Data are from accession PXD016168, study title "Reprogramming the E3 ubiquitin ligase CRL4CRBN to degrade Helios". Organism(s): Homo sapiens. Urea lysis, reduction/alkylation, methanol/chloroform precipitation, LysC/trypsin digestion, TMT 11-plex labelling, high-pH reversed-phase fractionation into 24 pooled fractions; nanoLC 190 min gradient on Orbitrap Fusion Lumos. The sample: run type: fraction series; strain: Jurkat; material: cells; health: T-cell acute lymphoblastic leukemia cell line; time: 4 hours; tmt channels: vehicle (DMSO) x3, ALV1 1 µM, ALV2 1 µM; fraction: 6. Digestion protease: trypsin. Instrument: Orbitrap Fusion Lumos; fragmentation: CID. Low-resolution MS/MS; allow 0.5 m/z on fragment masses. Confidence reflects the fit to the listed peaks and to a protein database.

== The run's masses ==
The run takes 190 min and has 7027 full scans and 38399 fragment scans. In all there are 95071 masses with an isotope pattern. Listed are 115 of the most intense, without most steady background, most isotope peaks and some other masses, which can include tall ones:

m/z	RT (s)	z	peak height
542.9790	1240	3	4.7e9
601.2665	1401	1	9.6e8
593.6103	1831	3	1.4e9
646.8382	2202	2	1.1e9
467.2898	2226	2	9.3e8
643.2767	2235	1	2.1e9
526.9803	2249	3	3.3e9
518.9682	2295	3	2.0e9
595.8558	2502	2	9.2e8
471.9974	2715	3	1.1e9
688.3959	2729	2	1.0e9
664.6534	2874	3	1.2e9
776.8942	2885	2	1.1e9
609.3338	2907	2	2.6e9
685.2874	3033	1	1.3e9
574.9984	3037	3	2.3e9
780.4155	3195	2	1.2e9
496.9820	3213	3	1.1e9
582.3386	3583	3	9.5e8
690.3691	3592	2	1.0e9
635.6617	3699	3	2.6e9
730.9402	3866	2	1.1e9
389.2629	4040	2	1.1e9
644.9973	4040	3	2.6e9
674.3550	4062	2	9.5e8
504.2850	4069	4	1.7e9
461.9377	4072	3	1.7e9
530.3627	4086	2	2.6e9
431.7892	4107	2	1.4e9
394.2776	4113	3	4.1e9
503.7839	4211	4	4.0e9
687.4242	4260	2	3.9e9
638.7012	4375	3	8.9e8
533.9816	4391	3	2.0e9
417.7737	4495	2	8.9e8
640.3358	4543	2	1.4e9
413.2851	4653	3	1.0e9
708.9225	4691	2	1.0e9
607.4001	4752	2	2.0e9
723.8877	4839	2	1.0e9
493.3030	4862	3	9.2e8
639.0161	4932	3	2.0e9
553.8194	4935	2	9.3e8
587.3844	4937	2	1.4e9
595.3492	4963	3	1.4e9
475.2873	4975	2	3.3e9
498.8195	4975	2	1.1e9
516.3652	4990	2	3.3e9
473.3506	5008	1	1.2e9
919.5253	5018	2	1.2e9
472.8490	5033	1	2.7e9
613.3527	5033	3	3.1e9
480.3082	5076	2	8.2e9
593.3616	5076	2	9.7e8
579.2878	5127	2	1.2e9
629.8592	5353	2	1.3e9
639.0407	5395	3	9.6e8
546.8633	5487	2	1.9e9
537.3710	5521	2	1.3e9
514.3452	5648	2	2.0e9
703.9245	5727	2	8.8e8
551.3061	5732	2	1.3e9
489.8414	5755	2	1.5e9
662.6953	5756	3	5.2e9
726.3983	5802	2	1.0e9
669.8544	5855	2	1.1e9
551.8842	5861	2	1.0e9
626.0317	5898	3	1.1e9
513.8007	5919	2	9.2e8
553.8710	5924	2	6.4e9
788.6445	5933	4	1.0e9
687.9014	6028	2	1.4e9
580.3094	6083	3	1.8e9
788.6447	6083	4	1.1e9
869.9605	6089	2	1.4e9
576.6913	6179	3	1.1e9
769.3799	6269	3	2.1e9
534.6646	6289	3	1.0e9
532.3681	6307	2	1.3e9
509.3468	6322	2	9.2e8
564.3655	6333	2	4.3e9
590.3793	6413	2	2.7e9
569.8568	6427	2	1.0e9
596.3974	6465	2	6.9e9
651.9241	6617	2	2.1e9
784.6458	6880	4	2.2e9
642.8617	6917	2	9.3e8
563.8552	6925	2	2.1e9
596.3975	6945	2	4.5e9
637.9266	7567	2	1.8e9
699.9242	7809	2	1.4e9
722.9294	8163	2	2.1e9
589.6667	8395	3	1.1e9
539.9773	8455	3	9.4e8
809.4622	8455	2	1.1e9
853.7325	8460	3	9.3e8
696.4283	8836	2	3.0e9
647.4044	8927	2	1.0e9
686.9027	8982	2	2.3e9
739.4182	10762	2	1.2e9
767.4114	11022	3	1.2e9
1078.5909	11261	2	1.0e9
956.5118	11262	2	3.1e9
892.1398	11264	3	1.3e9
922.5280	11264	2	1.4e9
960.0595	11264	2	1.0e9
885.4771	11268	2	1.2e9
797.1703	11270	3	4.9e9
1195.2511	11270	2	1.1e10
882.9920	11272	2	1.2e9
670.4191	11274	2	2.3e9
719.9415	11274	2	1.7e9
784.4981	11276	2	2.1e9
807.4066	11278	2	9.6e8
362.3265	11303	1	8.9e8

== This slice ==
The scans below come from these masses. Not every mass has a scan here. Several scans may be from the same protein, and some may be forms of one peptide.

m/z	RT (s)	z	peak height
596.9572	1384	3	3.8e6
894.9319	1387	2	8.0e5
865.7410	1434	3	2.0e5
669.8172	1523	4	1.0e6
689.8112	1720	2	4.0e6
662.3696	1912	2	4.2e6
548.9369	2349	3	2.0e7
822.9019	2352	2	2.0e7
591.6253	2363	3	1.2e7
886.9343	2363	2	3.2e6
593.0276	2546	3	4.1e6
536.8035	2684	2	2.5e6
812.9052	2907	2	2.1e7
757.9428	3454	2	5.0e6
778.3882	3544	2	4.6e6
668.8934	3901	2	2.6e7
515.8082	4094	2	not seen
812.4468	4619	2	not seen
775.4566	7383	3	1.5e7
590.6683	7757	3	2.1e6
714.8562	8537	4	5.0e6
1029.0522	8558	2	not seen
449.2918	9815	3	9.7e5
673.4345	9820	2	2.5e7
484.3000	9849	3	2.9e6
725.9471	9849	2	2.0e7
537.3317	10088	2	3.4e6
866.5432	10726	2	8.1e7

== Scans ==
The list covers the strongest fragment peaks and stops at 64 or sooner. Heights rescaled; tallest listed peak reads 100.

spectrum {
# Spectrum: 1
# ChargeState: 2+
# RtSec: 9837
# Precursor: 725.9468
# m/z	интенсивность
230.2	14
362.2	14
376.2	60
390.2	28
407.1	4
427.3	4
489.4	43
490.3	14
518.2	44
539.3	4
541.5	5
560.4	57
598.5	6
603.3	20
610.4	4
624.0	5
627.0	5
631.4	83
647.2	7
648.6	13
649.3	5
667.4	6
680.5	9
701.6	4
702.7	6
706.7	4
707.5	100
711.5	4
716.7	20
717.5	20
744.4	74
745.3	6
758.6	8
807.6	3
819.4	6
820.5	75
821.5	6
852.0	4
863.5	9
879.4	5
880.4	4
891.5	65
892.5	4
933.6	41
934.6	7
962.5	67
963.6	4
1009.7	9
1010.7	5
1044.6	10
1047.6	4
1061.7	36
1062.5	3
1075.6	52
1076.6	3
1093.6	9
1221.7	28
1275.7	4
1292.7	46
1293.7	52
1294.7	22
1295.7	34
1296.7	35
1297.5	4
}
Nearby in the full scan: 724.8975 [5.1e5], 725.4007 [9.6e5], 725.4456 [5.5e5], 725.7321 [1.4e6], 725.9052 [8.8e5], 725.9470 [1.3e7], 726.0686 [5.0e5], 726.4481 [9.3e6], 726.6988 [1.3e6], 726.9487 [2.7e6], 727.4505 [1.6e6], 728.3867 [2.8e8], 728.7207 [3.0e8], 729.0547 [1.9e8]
Fragment matches:
376.2 → y1 +K[+229.1629]
489.4 → y2 +L
560.4 → y3 +A
707.5 → y4 +F
820.5 → y5 +L
933.6 → y6 +L
1061.7 → y7 +Q
390.2 → b1 +[+229.1629]-C[+57.0215]
518.2 → b2 +Q
631.4 → b3 +L
744.4 → b4 +L
891.5 → b5 +F
962.5 → b6 +A
1075.6 → b7 +L
1044.6 → y7-NH3
362.2 → a1
603.3 → a3
863.5 → a5
1047.6 → a7
716.7 → parent-H2O 2+
745.3 → b4 isotope
821.5 → y5 isotope
892.5 → b5 isotope
963.6 → b6 isotope
1062.5 → y7 isotope
1076.6 → b7 isotope
What it could be:
* [+229.1629]-C[+57.0215]QLLFALK[+229.1629] (very high, 99%)

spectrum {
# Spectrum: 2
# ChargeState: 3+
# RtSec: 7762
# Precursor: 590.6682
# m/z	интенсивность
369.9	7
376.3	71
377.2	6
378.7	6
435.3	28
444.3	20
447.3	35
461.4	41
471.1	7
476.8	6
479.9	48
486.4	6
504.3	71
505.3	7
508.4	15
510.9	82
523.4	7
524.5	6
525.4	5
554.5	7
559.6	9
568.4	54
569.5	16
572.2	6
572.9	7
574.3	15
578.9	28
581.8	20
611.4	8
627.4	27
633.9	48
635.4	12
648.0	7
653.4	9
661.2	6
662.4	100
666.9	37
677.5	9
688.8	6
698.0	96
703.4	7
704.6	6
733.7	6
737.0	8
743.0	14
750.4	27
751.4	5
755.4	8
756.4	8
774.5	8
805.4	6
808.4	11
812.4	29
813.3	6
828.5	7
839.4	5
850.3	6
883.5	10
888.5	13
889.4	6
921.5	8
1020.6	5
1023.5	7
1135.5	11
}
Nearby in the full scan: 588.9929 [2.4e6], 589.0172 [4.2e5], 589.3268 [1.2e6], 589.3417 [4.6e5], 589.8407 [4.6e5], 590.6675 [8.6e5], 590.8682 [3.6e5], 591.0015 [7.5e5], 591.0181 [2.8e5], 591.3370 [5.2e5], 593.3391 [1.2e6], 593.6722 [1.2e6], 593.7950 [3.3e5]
Fragment matches:
376.3 → y1 +K[+229.1629]
447.3 → y2 +A
504.3 → y3 +G
635.4 → y4 +M
750.4 → y5 +D
808.4 → b5
921.5 → b6 +L
461.4 → b6 2+
1020.6 → b7 +V
510.9 → b7 2+
1135.5 → b8 +D
568.4 → b8 2+
633.9 → b9 2+ +M
662.4 → b10 2+ +G
698.0 → b11 2+ +A
486.4 → y3-H2O
559.6 → b8-H2O 2+
653.4 → b10-H2O 2+
688.8 → b11-H2O 2+
377.2 → y1 isotope
505.3 → y3 isotope
751.4 → y5 isotope
What it could be:
* [+229.1629]-TFTTQLVDMGAK[+229.1629] (very high, 99%)

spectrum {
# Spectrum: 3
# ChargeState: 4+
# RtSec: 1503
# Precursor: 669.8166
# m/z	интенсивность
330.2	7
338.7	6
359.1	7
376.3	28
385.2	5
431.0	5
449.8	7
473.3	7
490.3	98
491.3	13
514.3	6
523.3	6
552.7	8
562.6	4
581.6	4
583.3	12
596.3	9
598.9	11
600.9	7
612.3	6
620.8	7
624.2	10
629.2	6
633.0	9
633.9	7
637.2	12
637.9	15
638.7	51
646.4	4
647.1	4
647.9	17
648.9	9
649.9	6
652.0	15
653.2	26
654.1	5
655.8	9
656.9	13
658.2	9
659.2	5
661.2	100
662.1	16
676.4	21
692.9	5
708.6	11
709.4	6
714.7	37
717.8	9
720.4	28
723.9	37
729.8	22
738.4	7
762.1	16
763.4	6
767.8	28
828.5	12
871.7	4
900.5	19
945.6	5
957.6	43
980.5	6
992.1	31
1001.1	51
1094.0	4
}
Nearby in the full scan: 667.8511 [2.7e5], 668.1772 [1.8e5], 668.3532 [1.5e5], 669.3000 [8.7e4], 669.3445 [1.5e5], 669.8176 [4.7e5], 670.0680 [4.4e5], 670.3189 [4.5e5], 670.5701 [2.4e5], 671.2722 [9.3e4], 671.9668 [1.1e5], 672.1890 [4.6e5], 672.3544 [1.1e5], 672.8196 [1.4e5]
Fragment matches:
376.3 → y1 +K[+229.1629]
490.3 → y2 +N
676.4 → y3 +W
338.7 → y3 2+
763.4 → y4 +S
633.0 → y9 2+
359.1 → b1 +[+229.1629]-E
583.3 → b3 +SH
385.2 → b4 2+ +W
449.8 → b5 2+ +E
514.3 → b6 2+ +E
828.5 → b11 2+
900.5 → b13 2+ +SG
957.6 → b14 2+ +N
638.7 → b14 3+
1001.1 → b15 2+ +S
1094.0 → b16 2+ +W
729.8 → b16 3+
473.3 → y2-NH3
992.1 → b15-H2O 2+
491.3 → y2 isotope
What it could be:
* [+229.1629]-ESHWEEN[+0.9840]RNENSGNSWNK[+229.1629] (low, 60%)
* [+229.1629]-ESHWEENRNEN[+0.9840]SGNSWNK[+229.1629] (very low, 20%)
* [+229.1629]-ESHWEENRN[+0.9840]ENSGNSWNK[+229.1629] (very low, 15%)

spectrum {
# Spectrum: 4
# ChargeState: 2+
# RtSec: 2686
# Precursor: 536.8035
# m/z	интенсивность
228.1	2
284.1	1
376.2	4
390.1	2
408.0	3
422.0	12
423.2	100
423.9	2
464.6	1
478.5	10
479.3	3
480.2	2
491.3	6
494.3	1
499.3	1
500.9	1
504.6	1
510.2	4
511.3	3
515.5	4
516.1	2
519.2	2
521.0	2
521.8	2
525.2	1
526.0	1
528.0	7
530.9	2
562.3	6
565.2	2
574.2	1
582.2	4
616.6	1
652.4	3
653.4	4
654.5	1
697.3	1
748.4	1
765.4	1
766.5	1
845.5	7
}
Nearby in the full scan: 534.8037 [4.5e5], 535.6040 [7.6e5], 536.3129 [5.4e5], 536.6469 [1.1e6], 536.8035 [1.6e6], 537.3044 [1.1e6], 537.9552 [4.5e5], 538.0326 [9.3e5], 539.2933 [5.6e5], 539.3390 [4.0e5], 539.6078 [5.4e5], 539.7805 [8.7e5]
Fragment matches:
376.2 → y1 +K[+229.1629]
491.3 → y2 +D
562.3 → y3 +A
845.5 → y5 +PW
423.2 → y5 2+
228.1 → b2 +LN
582.2 → b5 +PWA
565.2 → b5-NH3
528.0 → parent-H2O 2+
What it could be:
* LNPWADK[+229.1629] (very high, 99%)

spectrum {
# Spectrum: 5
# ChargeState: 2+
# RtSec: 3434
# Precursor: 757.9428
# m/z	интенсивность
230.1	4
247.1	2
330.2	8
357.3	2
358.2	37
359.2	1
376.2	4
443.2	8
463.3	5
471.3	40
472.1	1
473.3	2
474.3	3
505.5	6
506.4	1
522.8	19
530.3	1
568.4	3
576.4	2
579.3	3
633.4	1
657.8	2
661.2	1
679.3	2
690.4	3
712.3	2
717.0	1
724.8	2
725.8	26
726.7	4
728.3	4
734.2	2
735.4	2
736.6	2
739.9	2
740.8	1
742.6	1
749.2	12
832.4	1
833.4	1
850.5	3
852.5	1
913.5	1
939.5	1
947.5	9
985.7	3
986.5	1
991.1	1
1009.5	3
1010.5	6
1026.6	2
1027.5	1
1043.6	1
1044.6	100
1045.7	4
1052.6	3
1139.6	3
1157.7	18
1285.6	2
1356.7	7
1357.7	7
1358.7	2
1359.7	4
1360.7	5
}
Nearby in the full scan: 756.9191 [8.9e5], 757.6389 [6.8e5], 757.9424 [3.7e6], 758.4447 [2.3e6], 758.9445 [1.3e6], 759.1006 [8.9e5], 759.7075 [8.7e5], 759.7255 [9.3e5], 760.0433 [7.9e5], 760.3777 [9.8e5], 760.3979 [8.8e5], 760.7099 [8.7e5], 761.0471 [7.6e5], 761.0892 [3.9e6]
Fragment matches:
376.2 → y1 +K[+229.1629]
463.3 → y2 +S
576.4 → y3 +L
690.4 → y4 +N
850.5 → y5 +C[+57.0215]
947.5 → y6 +P
474.3 → y6 2+
1044.6 → y7 +P
522.8 → y7 2+
1157.7 → y8 +L
579.3 → y8 2+
358.2 → b1 +[+229.1629]-Q
471.3 → b2 +L
568.4 → b3 +P
1052.6 → b7
330.2 → a1
443.2 → a2
749.2 → parent-H2O 2+
472.1 → b2 isotope
1045.7 → y7 isotope
What it could be:
* [+229.1629]-QLPPC[+57.0215]NLSK[+229.1629] (very high, 99%)

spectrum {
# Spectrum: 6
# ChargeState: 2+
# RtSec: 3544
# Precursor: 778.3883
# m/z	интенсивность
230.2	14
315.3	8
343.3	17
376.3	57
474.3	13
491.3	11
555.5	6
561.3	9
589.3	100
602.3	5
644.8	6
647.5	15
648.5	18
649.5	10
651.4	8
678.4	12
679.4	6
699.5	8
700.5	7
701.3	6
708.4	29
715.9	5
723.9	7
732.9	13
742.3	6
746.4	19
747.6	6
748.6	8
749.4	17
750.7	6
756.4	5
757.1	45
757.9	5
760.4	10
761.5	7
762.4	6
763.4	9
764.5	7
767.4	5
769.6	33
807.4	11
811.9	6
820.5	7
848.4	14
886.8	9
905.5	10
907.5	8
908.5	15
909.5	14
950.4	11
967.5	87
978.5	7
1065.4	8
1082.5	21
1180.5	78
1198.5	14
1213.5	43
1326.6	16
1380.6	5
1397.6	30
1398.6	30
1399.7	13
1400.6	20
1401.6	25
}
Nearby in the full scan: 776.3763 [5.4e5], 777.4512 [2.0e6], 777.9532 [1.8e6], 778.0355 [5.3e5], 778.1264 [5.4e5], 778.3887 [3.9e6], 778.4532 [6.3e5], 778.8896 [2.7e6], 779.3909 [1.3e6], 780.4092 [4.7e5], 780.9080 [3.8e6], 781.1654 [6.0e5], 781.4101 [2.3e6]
Fragment matches:
376.3 → y1 +K[+229.1629]
491.3 → y2 +D
651.4 → y3 +C[+57.0215]
708.4 → y4 +G
807.4 → y5 +V
967.5 → y6 +C[+57.0215]
1082.5 → y7 +D
1213.5 → y8 +M
343.3 → b1 +[+229.1629]-I
474.3 → b2 +M
589.3 → b3 +D
749.4 → b4 +C[+57.0215]
848.4 → b5 +V
905.5 → b6 +G
1180.5 → b8 +C[+57.0215]D
950.4 → y6-NH3
315.3 → a1
561.3 → a3
820.5 → a5
769.6 → parent-H2O 2+
What it could be:
* [+229.1629]-IMDC[+57.0215]VGC[+57.0215]DK[+229.1629] (very high, 99%)

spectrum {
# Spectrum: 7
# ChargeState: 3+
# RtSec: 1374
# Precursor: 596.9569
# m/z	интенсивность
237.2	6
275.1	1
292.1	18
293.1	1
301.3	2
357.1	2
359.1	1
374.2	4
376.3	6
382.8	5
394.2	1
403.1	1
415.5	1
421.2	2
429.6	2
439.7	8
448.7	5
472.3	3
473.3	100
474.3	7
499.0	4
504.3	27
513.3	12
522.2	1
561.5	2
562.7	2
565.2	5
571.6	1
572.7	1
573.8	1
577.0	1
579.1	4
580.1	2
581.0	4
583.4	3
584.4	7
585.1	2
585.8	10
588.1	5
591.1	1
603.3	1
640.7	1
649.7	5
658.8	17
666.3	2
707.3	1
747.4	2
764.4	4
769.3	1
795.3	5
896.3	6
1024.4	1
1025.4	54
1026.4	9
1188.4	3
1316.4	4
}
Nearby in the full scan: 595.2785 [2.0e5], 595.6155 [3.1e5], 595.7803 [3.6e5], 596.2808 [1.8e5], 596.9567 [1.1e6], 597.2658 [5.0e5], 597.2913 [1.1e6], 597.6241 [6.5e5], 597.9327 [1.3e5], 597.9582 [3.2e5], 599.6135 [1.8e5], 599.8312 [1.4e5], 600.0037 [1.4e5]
Fragment matches:
376.3 → y1 +K[+229.1629]
473.3 → y2 +P
237.2 → y2 2+
301.3 → y3 2+ +Q
764.4 → y4 +Y
382.8 → y4 2+
795.3 → b4
896.3 → b5 +T
448.7 → b5 2+
1025.4 → b6 +E
513.3 → b6 2+
1188.4 → b7 +Y
1316.4 → b8 +Q
658.8 → b8 2+
583.4 → y3-H2O
584.4 → y3-NH3
292.1 → y3-H2O 2+
439.7 → b5-H2O 2+
504.3 → b6-H2O 2+
585.8 → b7-H2O 2+
649.7 → b8-H2O 2+
474.3 → y2 isotope
1026.4 → b6 isotope
What it could be:
* [+229.1629]-C[+57.0215]EM[+15.9949]ETEYQPK[+229.1629] (very high, 99%)

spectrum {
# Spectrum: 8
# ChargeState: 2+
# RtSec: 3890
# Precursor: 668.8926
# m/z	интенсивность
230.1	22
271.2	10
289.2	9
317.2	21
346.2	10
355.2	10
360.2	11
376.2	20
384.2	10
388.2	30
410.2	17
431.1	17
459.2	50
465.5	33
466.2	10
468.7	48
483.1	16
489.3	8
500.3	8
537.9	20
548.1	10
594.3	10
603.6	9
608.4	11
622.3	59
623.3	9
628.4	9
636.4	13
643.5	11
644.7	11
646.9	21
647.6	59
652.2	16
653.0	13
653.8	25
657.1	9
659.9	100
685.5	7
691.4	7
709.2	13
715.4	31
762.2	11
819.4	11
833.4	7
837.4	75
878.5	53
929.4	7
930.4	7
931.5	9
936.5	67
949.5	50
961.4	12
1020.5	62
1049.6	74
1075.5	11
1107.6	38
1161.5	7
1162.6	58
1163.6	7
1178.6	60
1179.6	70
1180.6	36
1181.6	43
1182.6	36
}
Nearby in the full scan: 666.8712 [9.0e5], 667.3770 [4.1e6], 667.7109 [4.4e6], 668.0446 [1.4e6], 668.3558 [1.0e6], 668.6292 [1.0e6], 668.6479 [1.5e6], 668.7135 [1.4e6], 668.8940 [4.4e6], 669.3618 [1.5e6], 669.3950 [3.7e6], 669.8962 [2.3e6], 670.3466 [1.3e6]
Fragment matches:
500.3 → y4
628.4 → y5 +Q
715.4 → y6 +S
878.5 → y7 +Y
949.5 → y8 +A
1020.5 → y9 +A
317.2 → b1 +[+229.1629]-S
388.2 → b2 +A
459.2 → b3 +A
622.3 → b4 +Y
709.2 → b5 +S
837.4 → b6 +Q
936.5 → b7 +V
1049.6 → b8 +L
1162.6 → b9 +L
271.2 → y2-NH3
384.2 → y3-NH3
931.5 → y8-H2O
691.4 → b5-H2O
819.4 → b6-H2O
289.2 → a1
360.2 → a2
594.3 → a4
659.9 → parent-H2O 2+
623.3 → b4 isotope
1163.6 → b9 isotope
What it could be:
* [+229.1629]-SAAYSQVLLR (very high, 99%)

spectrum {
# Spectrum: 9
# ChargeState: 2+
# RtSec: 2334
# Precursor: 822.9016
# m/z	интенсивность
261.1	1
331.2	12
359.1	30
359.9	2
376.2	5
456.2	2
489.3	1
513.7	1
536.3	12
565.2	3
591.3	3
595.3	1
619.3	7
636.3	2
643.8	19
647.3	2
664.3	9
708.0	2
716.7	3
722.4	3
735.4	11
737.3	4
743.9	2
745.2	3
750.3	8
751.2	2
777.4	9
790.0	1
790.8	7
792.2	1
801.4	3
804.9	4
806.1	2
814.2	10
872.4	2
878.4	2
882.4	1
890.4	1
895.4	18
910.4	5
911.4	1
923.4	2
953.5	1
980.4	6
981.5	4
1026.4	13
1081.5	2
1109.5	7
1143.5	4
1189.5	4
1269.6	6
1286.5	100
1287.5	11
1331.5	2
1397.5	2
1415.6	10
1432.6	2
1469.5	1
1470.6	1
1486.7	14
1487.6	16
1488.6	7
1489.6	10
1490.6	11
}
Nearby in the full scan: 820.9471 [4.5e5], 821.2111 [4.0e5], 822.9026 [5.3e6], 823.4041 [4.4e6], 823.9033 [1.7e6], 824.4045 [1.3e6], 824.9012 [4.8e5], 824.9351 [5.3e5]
Fragment matches:
376.2 → y1 +K[+229.1629]
536.3 → y2 +C[+57.0215]
664.3 → y3 +Q
735.4 → y4 +A
895.4 → y5 +C[+57.0215]
1026.4 → y6 +M
1189.5 → y7 +Y
1286.5 → y8 +P
643.8 → y8 2+
359.1 → b1 +[+229.1629]-E
456.2 → b2 +P
619.3 → b3 +Y
750.3 → b4 +M
910.4 → b5 +C[+57.0215]
1109.5 → b7 +AQ
647.3 → y3-NH3
878.4 → y5-NH3
331.2 → a1
591.3 → a3
722.4 → a4
814.2 → parent-H2O 2+
751.2 → b4 isotope
911.4 → b5 isotope
1287.5 → y8 isotope
What it could be:
* [+229.1629]-EPYMC[+57.0215]AQC[+57.0215]K[+229.1629] (very high, 99%)

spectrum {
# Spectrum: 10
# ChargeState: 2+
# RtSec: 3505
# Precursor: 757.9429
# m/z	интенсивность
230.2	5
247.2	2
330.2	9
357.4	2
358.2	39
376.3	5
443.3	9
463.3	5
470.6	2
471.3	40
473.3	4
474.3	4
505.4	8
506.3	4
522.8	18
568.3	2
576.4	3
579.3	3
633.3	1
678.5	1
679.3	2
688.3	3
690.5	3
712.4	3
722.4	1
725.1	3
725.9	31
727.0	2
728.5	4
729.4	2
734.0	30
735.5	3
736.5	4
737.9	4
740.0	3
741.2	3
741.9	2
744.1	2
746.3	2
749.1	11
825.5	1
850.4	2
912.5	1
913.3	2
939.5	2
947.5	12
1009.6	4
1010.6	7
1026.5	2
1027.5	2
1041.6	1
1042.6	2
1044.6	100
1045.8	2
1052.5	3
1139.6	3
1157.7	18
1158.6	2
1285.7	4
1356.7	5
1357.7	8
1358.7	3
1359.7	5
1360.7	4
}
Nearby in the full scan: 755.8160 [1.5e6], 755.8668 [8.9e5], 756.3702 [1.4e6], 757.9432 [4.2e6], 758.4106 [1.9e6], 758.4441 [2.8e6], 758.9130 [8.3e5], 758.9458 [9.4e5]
The same precursor as scan 5. The peaks in common include that scan's y3, y4, y5, y6, y7, y7 2+, y8 and y8 2+.
Fragment matches:
376.3 → y1 +K[+229.1629]
463.3 → y2 +S
576.4 → y3 +L
690.5 → y4 +N
850.4 → y5 +C[+57.0215]
947.5 → y6 +P
1044.6 → y7 +P
522.8 → y7 2+
1157.7 → y8 +L
579.3 → y8 2+
358.2 → b1 +[+229.1629]-Q
471.3 → b2 +L
568.3 → b3 +P
825.5 → b5 +PC[+57.0215]
939.5 → b6 +N
1052.5 → b7 +L
1139.6 → b8 +S
1026.5 → y7-H2O
1027.5 → y7-NH3
330.2 → a1
443.3 → a2
749.1 → parent-H2O 2+
1045.8 → y7 isotope
1158.6 → y8 isotope
What it could be:
* [+229.1629]-QLPPC[+57.0215]NLSK[+229.1629] (very high, 99%)

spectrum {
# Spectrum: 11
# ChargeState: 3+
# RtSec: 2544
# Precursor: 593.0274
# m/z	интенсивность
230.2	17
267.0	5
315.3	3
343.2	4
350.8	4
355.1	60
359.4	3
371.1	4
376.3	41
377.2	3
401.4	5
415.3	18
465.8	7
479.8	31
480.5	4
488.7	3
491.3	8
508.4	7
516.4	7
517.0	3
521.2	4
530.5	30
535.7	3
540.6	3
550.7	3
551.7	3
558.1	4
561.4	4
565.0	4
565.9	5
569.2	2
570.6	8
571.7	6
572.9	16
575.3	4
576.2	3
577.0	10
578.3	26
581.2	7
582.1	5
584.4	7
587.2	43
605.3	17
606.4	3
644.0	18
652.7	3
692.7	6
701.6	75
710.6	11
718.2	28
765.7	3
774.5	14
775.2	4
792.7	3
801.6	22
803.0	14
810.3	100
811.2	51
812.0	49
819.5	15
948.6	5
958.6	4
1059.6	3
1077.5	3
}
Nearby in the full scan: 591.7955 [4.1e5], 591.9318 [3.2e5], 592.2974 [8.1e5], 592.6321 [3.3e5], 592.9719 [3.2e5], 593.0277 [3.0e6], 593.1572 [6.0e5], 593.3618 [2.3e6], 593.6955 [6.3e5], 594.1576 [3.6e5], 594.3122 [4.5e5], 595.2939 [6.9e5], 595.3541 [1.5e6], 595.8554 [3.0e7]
Fragment matches:
376.3 → y1 +K[+229.1629]
491.3 → y2 +D
605.3 → y3 +N
819.5 → y5 +TL
948.6 → y6 +E
1077.5 → y7 +E
718.2 → y8 2+ +K[+229.1629]
343.2 → b1 +[+229.1629]-I
415.3 → b3 2+ +K[+229.1629]E
958.6 → b4 +E
479.8 → b4 2+
530.5 → b5 2+ +T
644.0 → b7 2+ +LN
701.6 → b8 2+ +D
315.3 → a1
801.6 → a3
578.3 → b6-H2O 2+ or b6-NH3 2+
377.2 → y1 isotope
606.4 → y3 isotope
What it could be:
* [+229.1629]-IK[+229.1629]EETLNDK[+229.1629] (very high, 99%)

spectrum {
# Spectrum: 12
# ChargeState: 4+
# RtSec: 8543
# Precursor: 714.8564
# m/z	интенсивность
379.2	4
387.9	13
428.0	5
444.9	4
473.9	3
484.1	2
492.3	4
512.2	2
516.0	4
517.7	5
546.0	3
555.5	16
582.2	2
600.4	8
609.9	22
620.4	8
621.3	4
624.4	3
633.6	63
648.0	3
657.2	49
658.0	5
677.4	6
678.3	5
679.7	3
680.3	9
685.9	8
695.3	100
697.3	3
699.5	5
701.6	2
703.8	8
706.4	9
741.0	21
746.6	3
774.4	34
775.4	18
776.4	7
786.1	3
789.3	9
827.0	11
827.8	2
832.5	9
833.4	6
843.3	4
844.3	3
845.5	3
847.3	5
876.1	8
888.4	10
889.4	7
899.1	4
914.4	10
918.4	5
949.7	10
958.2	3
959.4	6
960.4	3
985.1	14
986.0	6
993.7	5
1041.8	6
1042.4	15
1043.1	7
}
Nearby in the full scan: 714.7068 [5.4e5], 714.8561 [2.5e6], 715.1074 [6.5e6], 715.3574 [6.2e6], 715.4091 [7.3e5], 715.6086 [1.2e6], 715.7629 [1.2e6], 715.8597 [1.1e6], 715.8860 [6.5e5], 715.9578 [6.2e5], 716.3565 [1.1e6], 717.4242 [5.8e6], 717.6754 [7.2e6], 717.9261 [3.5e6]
Fragment matches:
379.2 → y3 +FGR
492.3 → y4 +L
620.4 → y5 +Q
677.4 → y6 +G
774.4 → y7 +P
387.9 → y7 2+
888.4 → y8 +N
959.4 → y9 +A
706.4 → y19 3+
832.5 → b13 2+
555.5 → b13 3+
914.4 → b14 2+ +Y
609.9 → b14 3+
949.7 → b15 2+ +A
633.6 → b15 3+
985.1 → b16 2+ +A
657.2 → b16 3+
1042.4 → b17 2+ +N
695.3 → b17 3+
789.3 → b20 3+ +PGQ
827.0 → b21 3+ +L
876.1 → b22 3+ +F
621.3 → y5 isotope
775.4 → y7 isotope
889.4 → y8 isotope
960.4 → y9 isotope
What it could be:
* [+229.1629]-LGPGWSHSC[+57.0215]HAMLYAANPGQLFGR (very high, 99%)

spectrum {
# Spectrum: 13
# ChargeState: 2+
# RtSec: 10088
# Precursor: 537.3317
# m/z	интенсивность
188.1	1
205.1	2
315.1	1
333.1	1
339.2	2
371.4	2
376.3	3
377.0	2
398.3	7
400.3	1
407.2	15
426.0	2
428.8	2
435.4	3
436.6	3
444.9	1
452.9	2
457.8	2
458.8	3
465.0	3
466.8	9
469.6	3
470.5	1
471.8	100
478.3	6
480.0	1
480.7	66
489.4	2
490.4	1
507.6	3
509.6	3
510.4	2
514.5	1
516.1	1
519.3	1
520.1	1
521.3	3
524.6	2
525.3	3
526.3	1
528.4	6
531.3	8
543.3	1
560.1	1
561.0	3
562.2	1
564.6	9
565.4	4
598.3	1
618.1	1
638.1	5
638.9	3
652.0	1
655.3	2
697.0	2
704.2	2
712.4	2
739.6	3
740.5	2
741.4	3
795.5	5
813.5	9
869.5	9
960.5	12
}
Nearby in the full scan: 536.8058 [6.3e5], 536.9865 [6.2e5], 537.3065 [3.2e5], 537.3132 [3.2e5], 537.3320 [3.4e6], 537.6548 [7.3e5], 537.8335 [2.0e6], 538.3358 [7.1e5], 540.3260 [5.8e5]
Fragment matches: nothing assigned
What it could be: unidentified

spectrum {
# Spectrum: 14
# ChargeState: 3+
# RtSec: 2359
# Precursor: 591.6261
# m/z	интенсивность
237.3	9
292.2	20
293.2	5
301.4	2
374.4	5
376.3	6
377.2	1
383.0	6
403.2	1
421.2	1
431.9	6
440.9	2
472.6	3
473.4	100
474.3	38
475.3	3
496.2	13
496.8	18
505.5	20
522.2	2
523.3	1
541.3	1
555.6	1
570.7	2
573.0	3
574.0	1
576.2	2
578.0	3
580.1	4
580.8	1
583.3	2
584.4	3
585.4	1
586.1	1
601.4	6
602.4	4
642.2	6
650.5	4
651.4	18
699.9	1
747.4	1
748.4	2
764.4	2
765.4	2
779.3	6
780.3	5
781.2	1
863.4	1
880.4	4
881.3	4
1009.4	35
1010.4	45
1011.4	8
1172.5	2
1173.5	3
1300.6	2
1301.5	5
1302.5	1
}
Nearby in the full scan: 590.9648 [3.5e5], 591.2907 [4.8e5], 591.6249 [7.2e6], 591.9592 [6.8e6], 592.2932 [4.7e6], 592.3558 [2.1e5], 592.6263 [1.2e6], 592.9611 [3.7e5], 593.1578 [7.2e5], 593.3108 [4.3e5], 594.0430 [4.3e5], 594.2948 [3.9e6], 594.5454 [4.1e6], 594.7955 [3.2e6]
Relative to scan 7, this peptide measures about 15.99 Da lighter. Recurring here: scan 7's y1, y2, y2 2+, y3 2+, y4 and y4 2+. Shifted by that mass, divided by the ion's charge: that scan's b4 to 779.3, b5 to 880.4, b5 2+ to 440.9, b6 to 1009.4, b6 2+ to 505.5.
Fragment matches:
376.3 → y1 +K[+229.1629]
473.4 → y2 +P
237.3 → y2 2+
601.4 → y3 +Q
301.4 → y3 2+
764.4 → y4 +Y
383.0 → y4 2+
779.3 → b4
880.4 → b5 +T
440.9 → b5 2+
1009.4 → b6 +E
505.5 → b6 2+
1172.5 → b7 +Y
1300.6 → b8 +Q
583.3 → y3-H2O
584.4 → y3-NH3
292.2 → y3-H2O 2+
431.9 → b5-H2O 2+
496.2 → b6-H2O 2+
578.0 → b7-H2O 2+
377.2 → y1 isotope
474.3 → y2 isotope
585.4 → y3-NH3 isotope
What it could be:
* [+229.1629]-C[+57.0215]EMETEYQPK[+229.1629] (very high, 99%)

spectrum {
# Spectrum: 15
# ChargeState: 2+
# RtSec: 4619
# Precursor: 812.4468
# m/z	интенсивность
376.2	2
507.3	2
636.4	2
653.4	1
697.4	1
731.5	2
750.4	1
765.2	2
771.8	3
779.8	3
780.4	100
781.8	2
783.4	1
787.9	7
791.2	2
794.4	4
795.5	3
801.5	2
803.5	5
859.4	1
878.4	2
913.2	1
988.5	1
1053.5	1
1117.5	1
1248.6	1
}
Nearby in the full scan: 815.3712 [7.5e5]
Fragment matches:
376.2 → y1 +K[+229.1629]
507.3 → y2 +M
636.4 → y3 +E
859.4 → b5
988.5 → b6 +E
1117.5 → b7 +E
803.5 → parent-H2O 2+
What it could be:
* [+229.1629]-QQM[+15.9949]ILEEMK[+229.1629] (high, 90%)

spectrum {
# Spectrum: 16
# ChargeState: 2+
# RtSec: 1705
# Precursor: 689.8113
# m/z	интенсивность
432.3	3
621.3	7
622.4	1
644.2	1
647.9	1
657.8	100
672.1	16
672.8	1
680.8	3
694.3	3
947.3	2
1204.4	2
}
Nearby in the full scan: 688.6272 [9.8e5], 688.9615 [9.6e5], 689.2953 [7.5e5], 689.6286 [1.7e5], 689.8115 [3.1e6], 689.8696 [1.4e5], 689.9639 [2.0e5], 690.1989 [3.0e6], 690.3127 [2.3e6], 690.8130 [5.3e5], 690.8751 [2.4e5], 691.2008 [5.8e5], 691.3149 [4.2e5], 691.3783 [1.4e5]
Fragment matches:
432.3 → b2 +[+229.1629]-SD
694.3 → b4 +FD
1204.4 → b8
680.8 → parent-H2O 2+
What it could be:
* [+229.1629]-SDFDM[+15.9949]AYER (high, 90%)

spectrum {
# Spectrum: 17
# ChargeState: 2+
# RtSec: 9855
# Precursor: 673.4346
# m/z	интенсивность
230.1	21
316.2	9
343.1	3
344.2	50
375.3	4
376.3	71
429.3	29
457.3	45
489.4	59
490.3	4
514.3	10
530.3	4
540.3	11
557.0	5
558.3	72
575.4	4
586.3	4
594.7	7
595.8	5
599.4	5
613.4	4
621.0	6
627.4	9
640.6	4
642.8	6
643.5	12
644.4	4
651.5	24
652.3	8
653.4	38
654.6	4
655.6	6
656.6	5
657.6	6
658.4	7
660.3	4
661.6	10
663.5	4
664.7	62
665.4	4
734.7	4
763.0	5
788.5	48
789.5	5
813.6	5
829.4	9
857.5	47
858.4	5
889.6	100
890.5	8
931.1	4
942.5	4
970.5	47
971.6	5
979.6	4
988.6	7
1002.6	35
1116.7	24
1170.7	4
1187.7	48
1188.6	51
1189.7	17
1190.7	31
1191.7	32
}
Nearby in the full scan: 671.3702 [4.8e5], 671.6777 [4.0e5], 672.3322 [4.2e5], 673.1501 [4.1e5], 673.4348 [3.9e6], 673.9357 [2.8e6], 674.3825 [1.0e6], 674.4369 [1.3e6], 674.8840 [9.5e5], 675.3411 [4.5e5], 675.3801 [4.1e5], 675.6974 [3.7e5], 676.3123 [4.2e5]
Fragment matches:
376.3 → y1 +K[+229.1629]
489.4 → y2 +L
788.5 → y4 +LW
889.6 → y5 +T
1002.6 → y6 +I
344.2 → b1 +[+229.1629]-N
457.3 → b2 +I
558.3 → b3 +T
857.5 → b5 +LW
970.5 → b6 +L
658.4 → y3-NH3
540.3 → b3-H2O
653.4 → b4-H2O
316.2 → a1
429.3 → a2
530.3 → a3
643.5 → a4
829.4 → a5
664.7 → parent-H2O 2+
490.3 → y2 isotope
654.6 → b4-H2O isotope
789.5 → y4 isotope
858.4 → b5 isotope
890.5 → y5 isotope
971.6 → b6 isotope
What it could be:
* [+229.1629]-NITLWLK[+229.1629] (high, 95%)

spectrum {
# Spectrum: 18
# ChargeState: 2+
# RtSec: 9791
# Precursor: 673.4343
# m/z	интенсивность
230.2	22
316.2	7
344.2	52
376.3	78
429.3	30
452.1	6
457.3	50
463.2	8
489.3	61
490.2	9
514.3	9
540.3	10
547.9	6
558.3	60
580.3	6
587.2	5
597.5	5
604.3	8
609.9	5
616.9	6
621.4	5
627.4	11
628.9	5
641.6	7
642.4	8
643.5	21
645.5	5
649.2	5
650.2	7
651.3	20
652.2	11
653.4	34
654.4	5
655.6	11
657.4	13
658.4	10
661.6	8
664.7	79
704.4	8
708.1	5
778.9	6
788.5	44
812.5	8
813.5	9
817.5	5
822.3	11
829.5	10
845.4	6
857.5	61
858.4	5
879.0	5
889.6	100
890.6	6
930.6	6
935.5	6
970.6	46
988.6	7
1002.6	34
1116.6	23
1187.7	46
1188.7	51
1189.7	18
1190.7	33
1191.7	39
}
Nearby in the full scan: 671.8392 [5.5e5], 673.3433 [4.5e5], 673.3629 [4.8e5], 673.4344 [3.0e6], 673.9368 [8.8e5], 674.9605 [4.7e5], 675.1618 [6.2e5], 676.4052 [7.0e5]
Same precursor as scan 17. The peaks in common include scan 17's b3, b5, b6, y1, y2, y4, y5 and y6.
Fragment matches:
376.3 → y1 +K[+229.1629]
489.3 → y2 +L
788.5 → y4 +LW
889.6 → y5 +T
1002.6 → y6 +I
344.2 → b1 +[+229.1629]-N
457.3 → b2 +I
558.3 → b3 +T
857.5 → b5 +LW
970.6 → b6 +L
657.4 → y3-H2O
540.3 → b3-H2O
653.4 → b4-H2O
316.2 → a1
429.3 → a2
829.5 → a5
664.7 → parent-H2O 2+
490.2 → y2 isotope
858.4 → b5 isotope
890.6 → y5 isotope
What it could be:
* [+229.1629]-NITLWLK[+229.1629] (high, 95%)

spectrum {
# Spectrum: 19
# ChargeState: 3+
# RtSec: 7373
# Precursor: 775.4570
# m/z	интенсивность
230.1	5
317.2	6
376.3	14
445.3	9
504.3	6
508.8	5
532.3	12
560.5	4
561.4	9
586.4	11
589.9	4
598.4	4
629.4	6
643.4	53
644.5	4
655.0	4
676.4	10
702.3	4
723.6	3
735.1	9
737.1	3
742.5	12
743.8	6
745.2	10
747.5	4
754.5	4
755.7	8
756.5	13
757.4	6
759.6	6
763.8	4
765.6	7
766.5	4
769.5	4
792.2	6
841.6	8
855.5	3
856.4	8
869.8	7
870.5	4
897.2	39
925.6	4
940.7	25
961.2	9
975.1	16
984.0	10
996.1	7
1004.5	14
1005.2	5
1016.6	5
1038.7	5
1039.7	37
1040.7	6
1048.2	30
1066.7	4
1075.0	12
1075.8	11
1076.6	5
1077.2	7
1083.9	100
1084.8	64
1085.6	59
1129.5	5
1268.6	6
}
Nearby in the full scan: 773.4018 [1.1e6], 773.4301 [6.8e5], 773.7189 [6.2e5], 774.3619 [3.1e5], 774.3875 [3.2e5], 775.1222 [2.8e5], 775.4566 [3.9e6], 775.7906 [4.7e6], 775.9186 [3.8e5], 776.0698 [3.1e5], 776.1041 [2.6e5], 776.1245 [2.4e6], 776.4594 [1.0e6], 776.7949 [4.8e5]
Fragment matches:
376.3 → y1 +K[+229.1629]
586.4 → y3 +PL
643.4 → y4 +G
756.5 → y5 +L
855.5 → y6 +V
1039.7 → y8 +PS
655.0 → y10 2+ +IR
735.1 → y11 2+ +C[+57.0215]
792.2 → y12 2+ +N
897.2 → y14 2+ +PI
940.7 → y15 2+ +S
1004.5 → y16 2+ +Q
317.2 → b1 +[+229.1629]-S
445.3 → b2 +Q
532.3 → b3 +S
629.4 → b4 +P
742.5 → b5 +I
856.4 → b6 +N
1016.6 → b7 +C[+57.0215]
1129.5 → b8 +I
841.6 → b13 2+
975.1 → b16 2+ +GPL
925.6 → y7-NH3
504.3 → a3
644.5 → y4 isotope
757.4 → y5 isotope
1040.7 → y8 isotope
What it could be:
* [+229.1629]-SQSPINC[+57.0215]IRPSVLGPLK[+229.1629] (very high, 99%)

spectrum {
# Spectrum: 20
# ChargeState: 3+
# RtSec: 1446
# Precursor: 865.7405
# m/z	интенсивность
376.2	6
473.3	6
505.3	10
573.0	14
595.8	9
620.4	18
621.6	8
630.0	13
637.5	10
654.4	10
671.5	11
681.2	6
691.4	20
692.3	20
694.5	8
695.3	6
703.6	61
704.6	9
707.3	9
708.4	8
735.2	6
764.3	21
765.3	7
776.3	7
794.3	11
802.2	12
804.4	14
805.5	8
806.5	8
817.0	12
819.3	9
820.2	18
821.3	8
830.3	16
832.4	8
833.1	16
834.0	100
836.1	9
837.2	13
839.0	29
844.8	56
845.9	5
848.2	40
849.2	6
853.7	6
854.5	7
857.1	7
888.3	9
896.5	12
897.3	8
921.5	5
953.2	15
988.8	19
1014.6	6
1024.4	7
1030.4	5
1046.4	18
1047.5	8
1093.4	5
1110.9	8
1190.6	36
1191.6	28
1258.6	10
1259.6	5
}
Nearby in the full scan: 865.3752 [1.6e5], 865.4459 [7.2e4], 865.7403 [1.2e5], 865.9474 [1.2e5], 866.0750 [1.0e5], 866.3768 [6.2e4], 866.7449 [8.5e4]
Fragment matches:
376.2 → y1 +K[+229.1629]
505.3 → y2 +E
620.4 → y3 +D
691.4 → y4 +A
804.4 → y5 +L
1093.4 → y8 +SSD
1190.6 → y9 +P
595.8 → y9 2+
848.2 → y13 2+
654.4 → b4
1030.4 → b7 +C[+57.0215]SE
573.0 → b8 2+ +N
1258.6 → b9 +N
630.0 → b9 2+
703.6 → b10 2+ +M[+15.9949]
896.5 → b14 2+
953.2 → b15 2+ +L
988.8 → b16 2+ +A
1046.4 → b17 2+ +D
1110.9 → b18 2+ +E
694.5 → b10-H2O 2+
839.0 → b13 2+ or y13-H2O 2+
805.5 → y5 isotope
1191.6 → y9 isotope
1259.6 → b9 isotope
What it could be:
* [+229.1629]-SVTHC[+57.0215]SENNM[+15.9949]PSSDLADEK[+229.1629] (very high, 99%)

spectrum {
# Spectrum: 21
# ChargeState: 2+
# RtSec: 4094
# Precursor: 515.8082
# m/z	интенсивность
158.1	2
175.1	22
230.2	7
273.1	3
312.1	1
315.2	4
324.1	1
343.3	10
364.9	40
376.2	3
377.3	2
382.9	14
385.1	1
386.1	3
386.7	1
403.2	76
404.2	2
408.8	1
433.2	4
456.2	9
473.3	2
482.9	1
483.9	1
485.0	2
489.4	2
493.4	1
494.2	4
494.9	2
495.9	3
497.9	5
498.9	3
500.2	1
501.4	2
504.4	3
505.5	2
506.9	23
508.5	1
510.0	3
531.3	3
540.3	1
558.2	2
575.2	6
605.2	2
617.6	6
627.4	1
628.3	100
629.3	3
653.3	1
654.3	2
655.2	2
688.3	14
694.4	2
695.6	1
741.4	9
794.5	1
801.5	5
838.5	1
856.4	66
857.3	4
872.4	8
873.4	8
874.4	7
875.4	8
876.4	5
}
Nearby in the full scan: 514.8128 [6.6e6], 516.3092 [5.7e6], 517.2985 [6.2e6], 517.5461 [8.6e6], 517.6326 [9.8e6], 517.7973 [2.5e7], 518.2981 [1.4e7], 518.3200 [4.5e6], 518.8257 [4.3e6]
Fragment matches:
175.1 → y1 +R
403.2 → y3 +ID
575.2 → y5 +GD
688.3 → y6 +L
343.3 → b1 +[+229.1629]-I
456.2 → b2 +L
628.3 → b4 +GD
741.4 → b5 +I
856.4 → b6 +D
273.1 → y2-NH3
386.1 → y3-NH3
315.2 → a1
506.9 → parent-H2O 2+
404.2 → y3 isotope
629.3 → b4 isotope
857.3 → b6 isotope
What it could be:
* [+229.1629]-ILGDIDR (low, 45%)
* [+229.1629]-LLGDLDR (very low, 30%)

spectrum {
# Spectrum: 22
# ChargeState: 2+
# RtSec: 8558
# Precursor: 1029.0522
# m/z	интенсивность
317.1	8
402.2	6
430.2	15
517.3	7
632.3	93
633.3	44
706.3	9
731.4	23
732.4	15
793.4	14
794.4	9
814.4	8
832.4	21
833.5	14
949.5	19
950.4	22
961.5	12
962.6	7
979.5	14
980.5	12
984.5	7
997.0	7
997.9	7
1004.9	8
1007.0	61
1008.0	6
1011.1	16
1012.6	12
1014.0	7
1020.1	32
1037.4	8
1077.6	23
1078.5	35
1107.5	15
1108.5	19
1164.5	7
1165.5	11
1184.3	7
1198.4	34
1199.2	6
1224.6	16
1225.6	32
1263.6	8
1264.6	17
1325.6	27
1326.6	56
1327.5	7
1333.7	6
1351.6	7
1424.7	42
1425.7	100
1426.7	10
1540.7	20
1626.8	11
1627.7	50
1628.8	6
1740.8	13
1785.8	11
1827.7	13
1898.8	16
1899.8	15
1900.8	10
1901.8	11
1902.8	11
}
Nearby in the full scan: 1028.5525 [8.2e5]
Fragment matches: nothing assigned
What it could be: no peptide assigned

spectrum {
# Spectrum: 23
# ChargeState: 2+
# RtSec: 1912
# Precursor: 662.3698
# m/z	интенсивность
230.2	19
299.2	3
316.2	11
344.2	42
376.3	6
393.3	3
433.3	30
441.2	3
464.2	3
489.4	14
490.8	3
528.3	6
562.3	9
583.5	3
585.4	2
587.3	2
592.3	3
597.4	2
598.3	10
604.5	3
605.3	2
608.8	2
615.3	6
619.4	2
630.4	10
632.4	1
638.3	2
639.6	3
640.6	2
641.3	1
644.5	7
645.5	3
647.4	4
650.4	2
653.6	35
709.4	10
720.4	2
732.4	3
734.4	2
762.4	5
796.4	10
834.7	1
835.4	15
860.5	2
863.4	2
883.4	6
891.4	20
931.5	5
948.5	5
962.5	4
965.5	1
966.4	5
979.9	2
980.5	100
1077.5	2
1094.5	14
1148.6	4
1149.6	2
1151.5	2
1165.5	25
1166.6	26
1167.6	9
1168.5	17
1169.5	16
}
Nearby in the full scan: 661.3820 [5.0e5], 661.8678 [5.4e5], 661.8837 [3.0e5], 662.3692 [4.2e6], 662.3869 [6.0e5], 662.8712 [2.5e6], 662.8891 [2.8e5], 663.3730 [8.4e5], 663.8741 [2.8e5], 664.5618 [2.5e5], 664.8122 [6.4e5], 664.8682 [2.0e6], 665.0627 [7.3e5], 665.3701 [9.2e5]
Fragment matches:
376.3 → y1 +K[+229.1629]
433.3 → y2 +G
562.3 → y3 +E
709.4 → y4 +F
796.4 → y5 +S
883.4 → y6 +S
980.5 → y7 +P
490.8 → y7 2+
344.2 → b1 +[+229.1629]-N
441.2 → b2 +P
528.3 → b3 +S
615.3 → b4 +S
762.4 → b5 +F
891.4 → b6 +E
948.5 → b7 +G
962.5 → y7-H2O
598.3 → b4-NH3
931.5 → b7-NH3
316.2 → a1
863.4 → a6
653.6 → parent-H2O 2+
What it could be:
* [+229.1629]-NPSSFEGK[+229.1629] (very high, 99%)

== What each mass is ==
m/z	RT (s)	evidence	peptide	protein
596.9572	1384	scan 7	[+229.1629]-C[+57.0215]EM[+15.9949]ETEYQPK[+229.1629]	PABIR1
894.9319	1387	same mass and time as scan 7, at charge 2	[+229.1629]-C[+57.0215]EM[+15.9949]ETEYQPK[+229.1629]	PABIR1
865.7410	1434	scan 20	[+229.1629]-SVTHC[+57.0215]SENNM[+15.9949]PSSDLADEK[+229.1629]	SCAF11
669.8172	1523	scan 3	[+229.1629]-ESHWEEN[+0.9840]RNENSGNSWNK[+229.1629] (site uncertain)	SCAF11
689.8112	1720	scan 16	[+229.1629]-SDFDM[+15.9949]AYER	PNPLA6
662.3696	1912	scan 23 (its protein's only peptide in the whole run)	[+229.1629]-NPSSFEGK[+229.1629]	SC5D (rests on one peptide)
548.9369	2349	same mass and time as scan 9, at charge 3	[+229.1629]-EPYMC[+57.0215]AQC[+57.0215]K[+229.1629]	GATAD2A
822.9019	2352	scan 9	[+229.1629]-EPYMC[+57.0215]AQC[+57.0215]K[+229.1629]	GATAD2A
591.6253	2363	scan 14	[+229.1629]-C[+57.0215]EMETEYQPK[+229.1629]	PABIR1
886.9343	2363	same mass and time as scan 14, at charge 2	[+229.1629]-C[+57.0215]EMETEYQPK[+229.1629]	PABIR1
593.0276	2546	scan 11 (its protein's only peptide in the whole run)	[+229.1629]-IK[+229.1629]EETLNDK[+229.1629]	DHRSX (rests on one peptide)
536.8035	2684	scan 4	LNPWADK[+229.1629]	PNPLA6
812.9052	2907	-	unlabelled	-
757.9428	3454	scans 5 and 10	[+229.1629]-QLPPC[+57.0215]NLSK[+229.1629]	HAUS4
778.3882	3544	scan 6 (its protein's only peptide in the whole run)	[+229.1629]-IMDC[+57.0215]VGC[+57.0215]DK[+229.1629]	ERO1B (rests on one peptide)
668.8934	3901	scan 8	[+229.1629]-SAAYSQVLLR	HAUS4
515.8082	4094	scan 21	[+229.1629]-ILGDIDR (only a guess)	CRNKL1 (or a close relative), if the peptide is right
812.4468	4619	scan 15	[+229.1629]-QQM[+15.9949]ILEEMK[+229.1629]	BAZ2A
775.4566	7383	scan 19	[+229.1629]-SQSPINC[+57.0215]IRPSVLGPLK[+229.1629]	PABIR1
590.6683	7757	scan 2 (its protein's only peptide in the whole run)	[+229.1629]-TFTTQLVDMGAK[+229.1629]	MCPH1 (rests on one peptide)
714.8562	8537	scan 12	[+229.1629]-LGPGWSHSC[+57.0215]HAMLYAANPGQLFGR	NUDT16L1
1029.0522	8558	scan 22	unlabelled	-
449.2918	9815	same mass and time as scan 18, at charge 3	[+229.1629]-NITLWLK[+229.1629]	CRNKL1
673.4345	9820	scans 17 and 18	[+229.1629]-NITLWLK[+229.1629]	CRNKL1
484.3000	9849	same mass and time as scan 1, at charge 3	[+229.1629]-C[+57.0215]QLLFALK[+229.1629]	NUDT16L1
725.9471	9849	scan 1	[+229.1629]-C[+57.0215]QLLFALK[+229.1629]	NUDT16L1
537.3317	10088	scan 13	unlabelled	-
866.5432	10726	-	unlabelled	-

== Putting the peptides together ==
- Scans 1 and 12: 2 peptides of Tudor-interacting repair regulator protein (NUDT16L1, Q9BRJ7). These scans cover residues 20-43 and 171-178 of its 211 residues.
- Scans 3 and 20: 2 peptides of Protein SCAF11 (SCAF11, Q99590). These scans cover residues 748-766 and 1044-1061 of its 1463 residues.
- Scans 4 and 16: 2 peptides of Patatin-like phospholipase domain-containing protein 6 (PNPLA6, Q8IY17). These scans cover residues 434-442 and 1184-1190 of its 1375 residues.
- Scans 5, 8 and 10: 2 peptides of HAUS augmin-like complex subunit 4 (HAUS4, Q9H6D7). These scans cover residues 23-31 and 231-240 of its 363 residues.
- Scans 7, 14 and 19: 2 peptides of PPP2R1A-PPP2R2A-interacting phosphatase regulator 1 (PABIR1, Q96E09). These scans cover residues 187-203 and 206-215 of its 287 residues.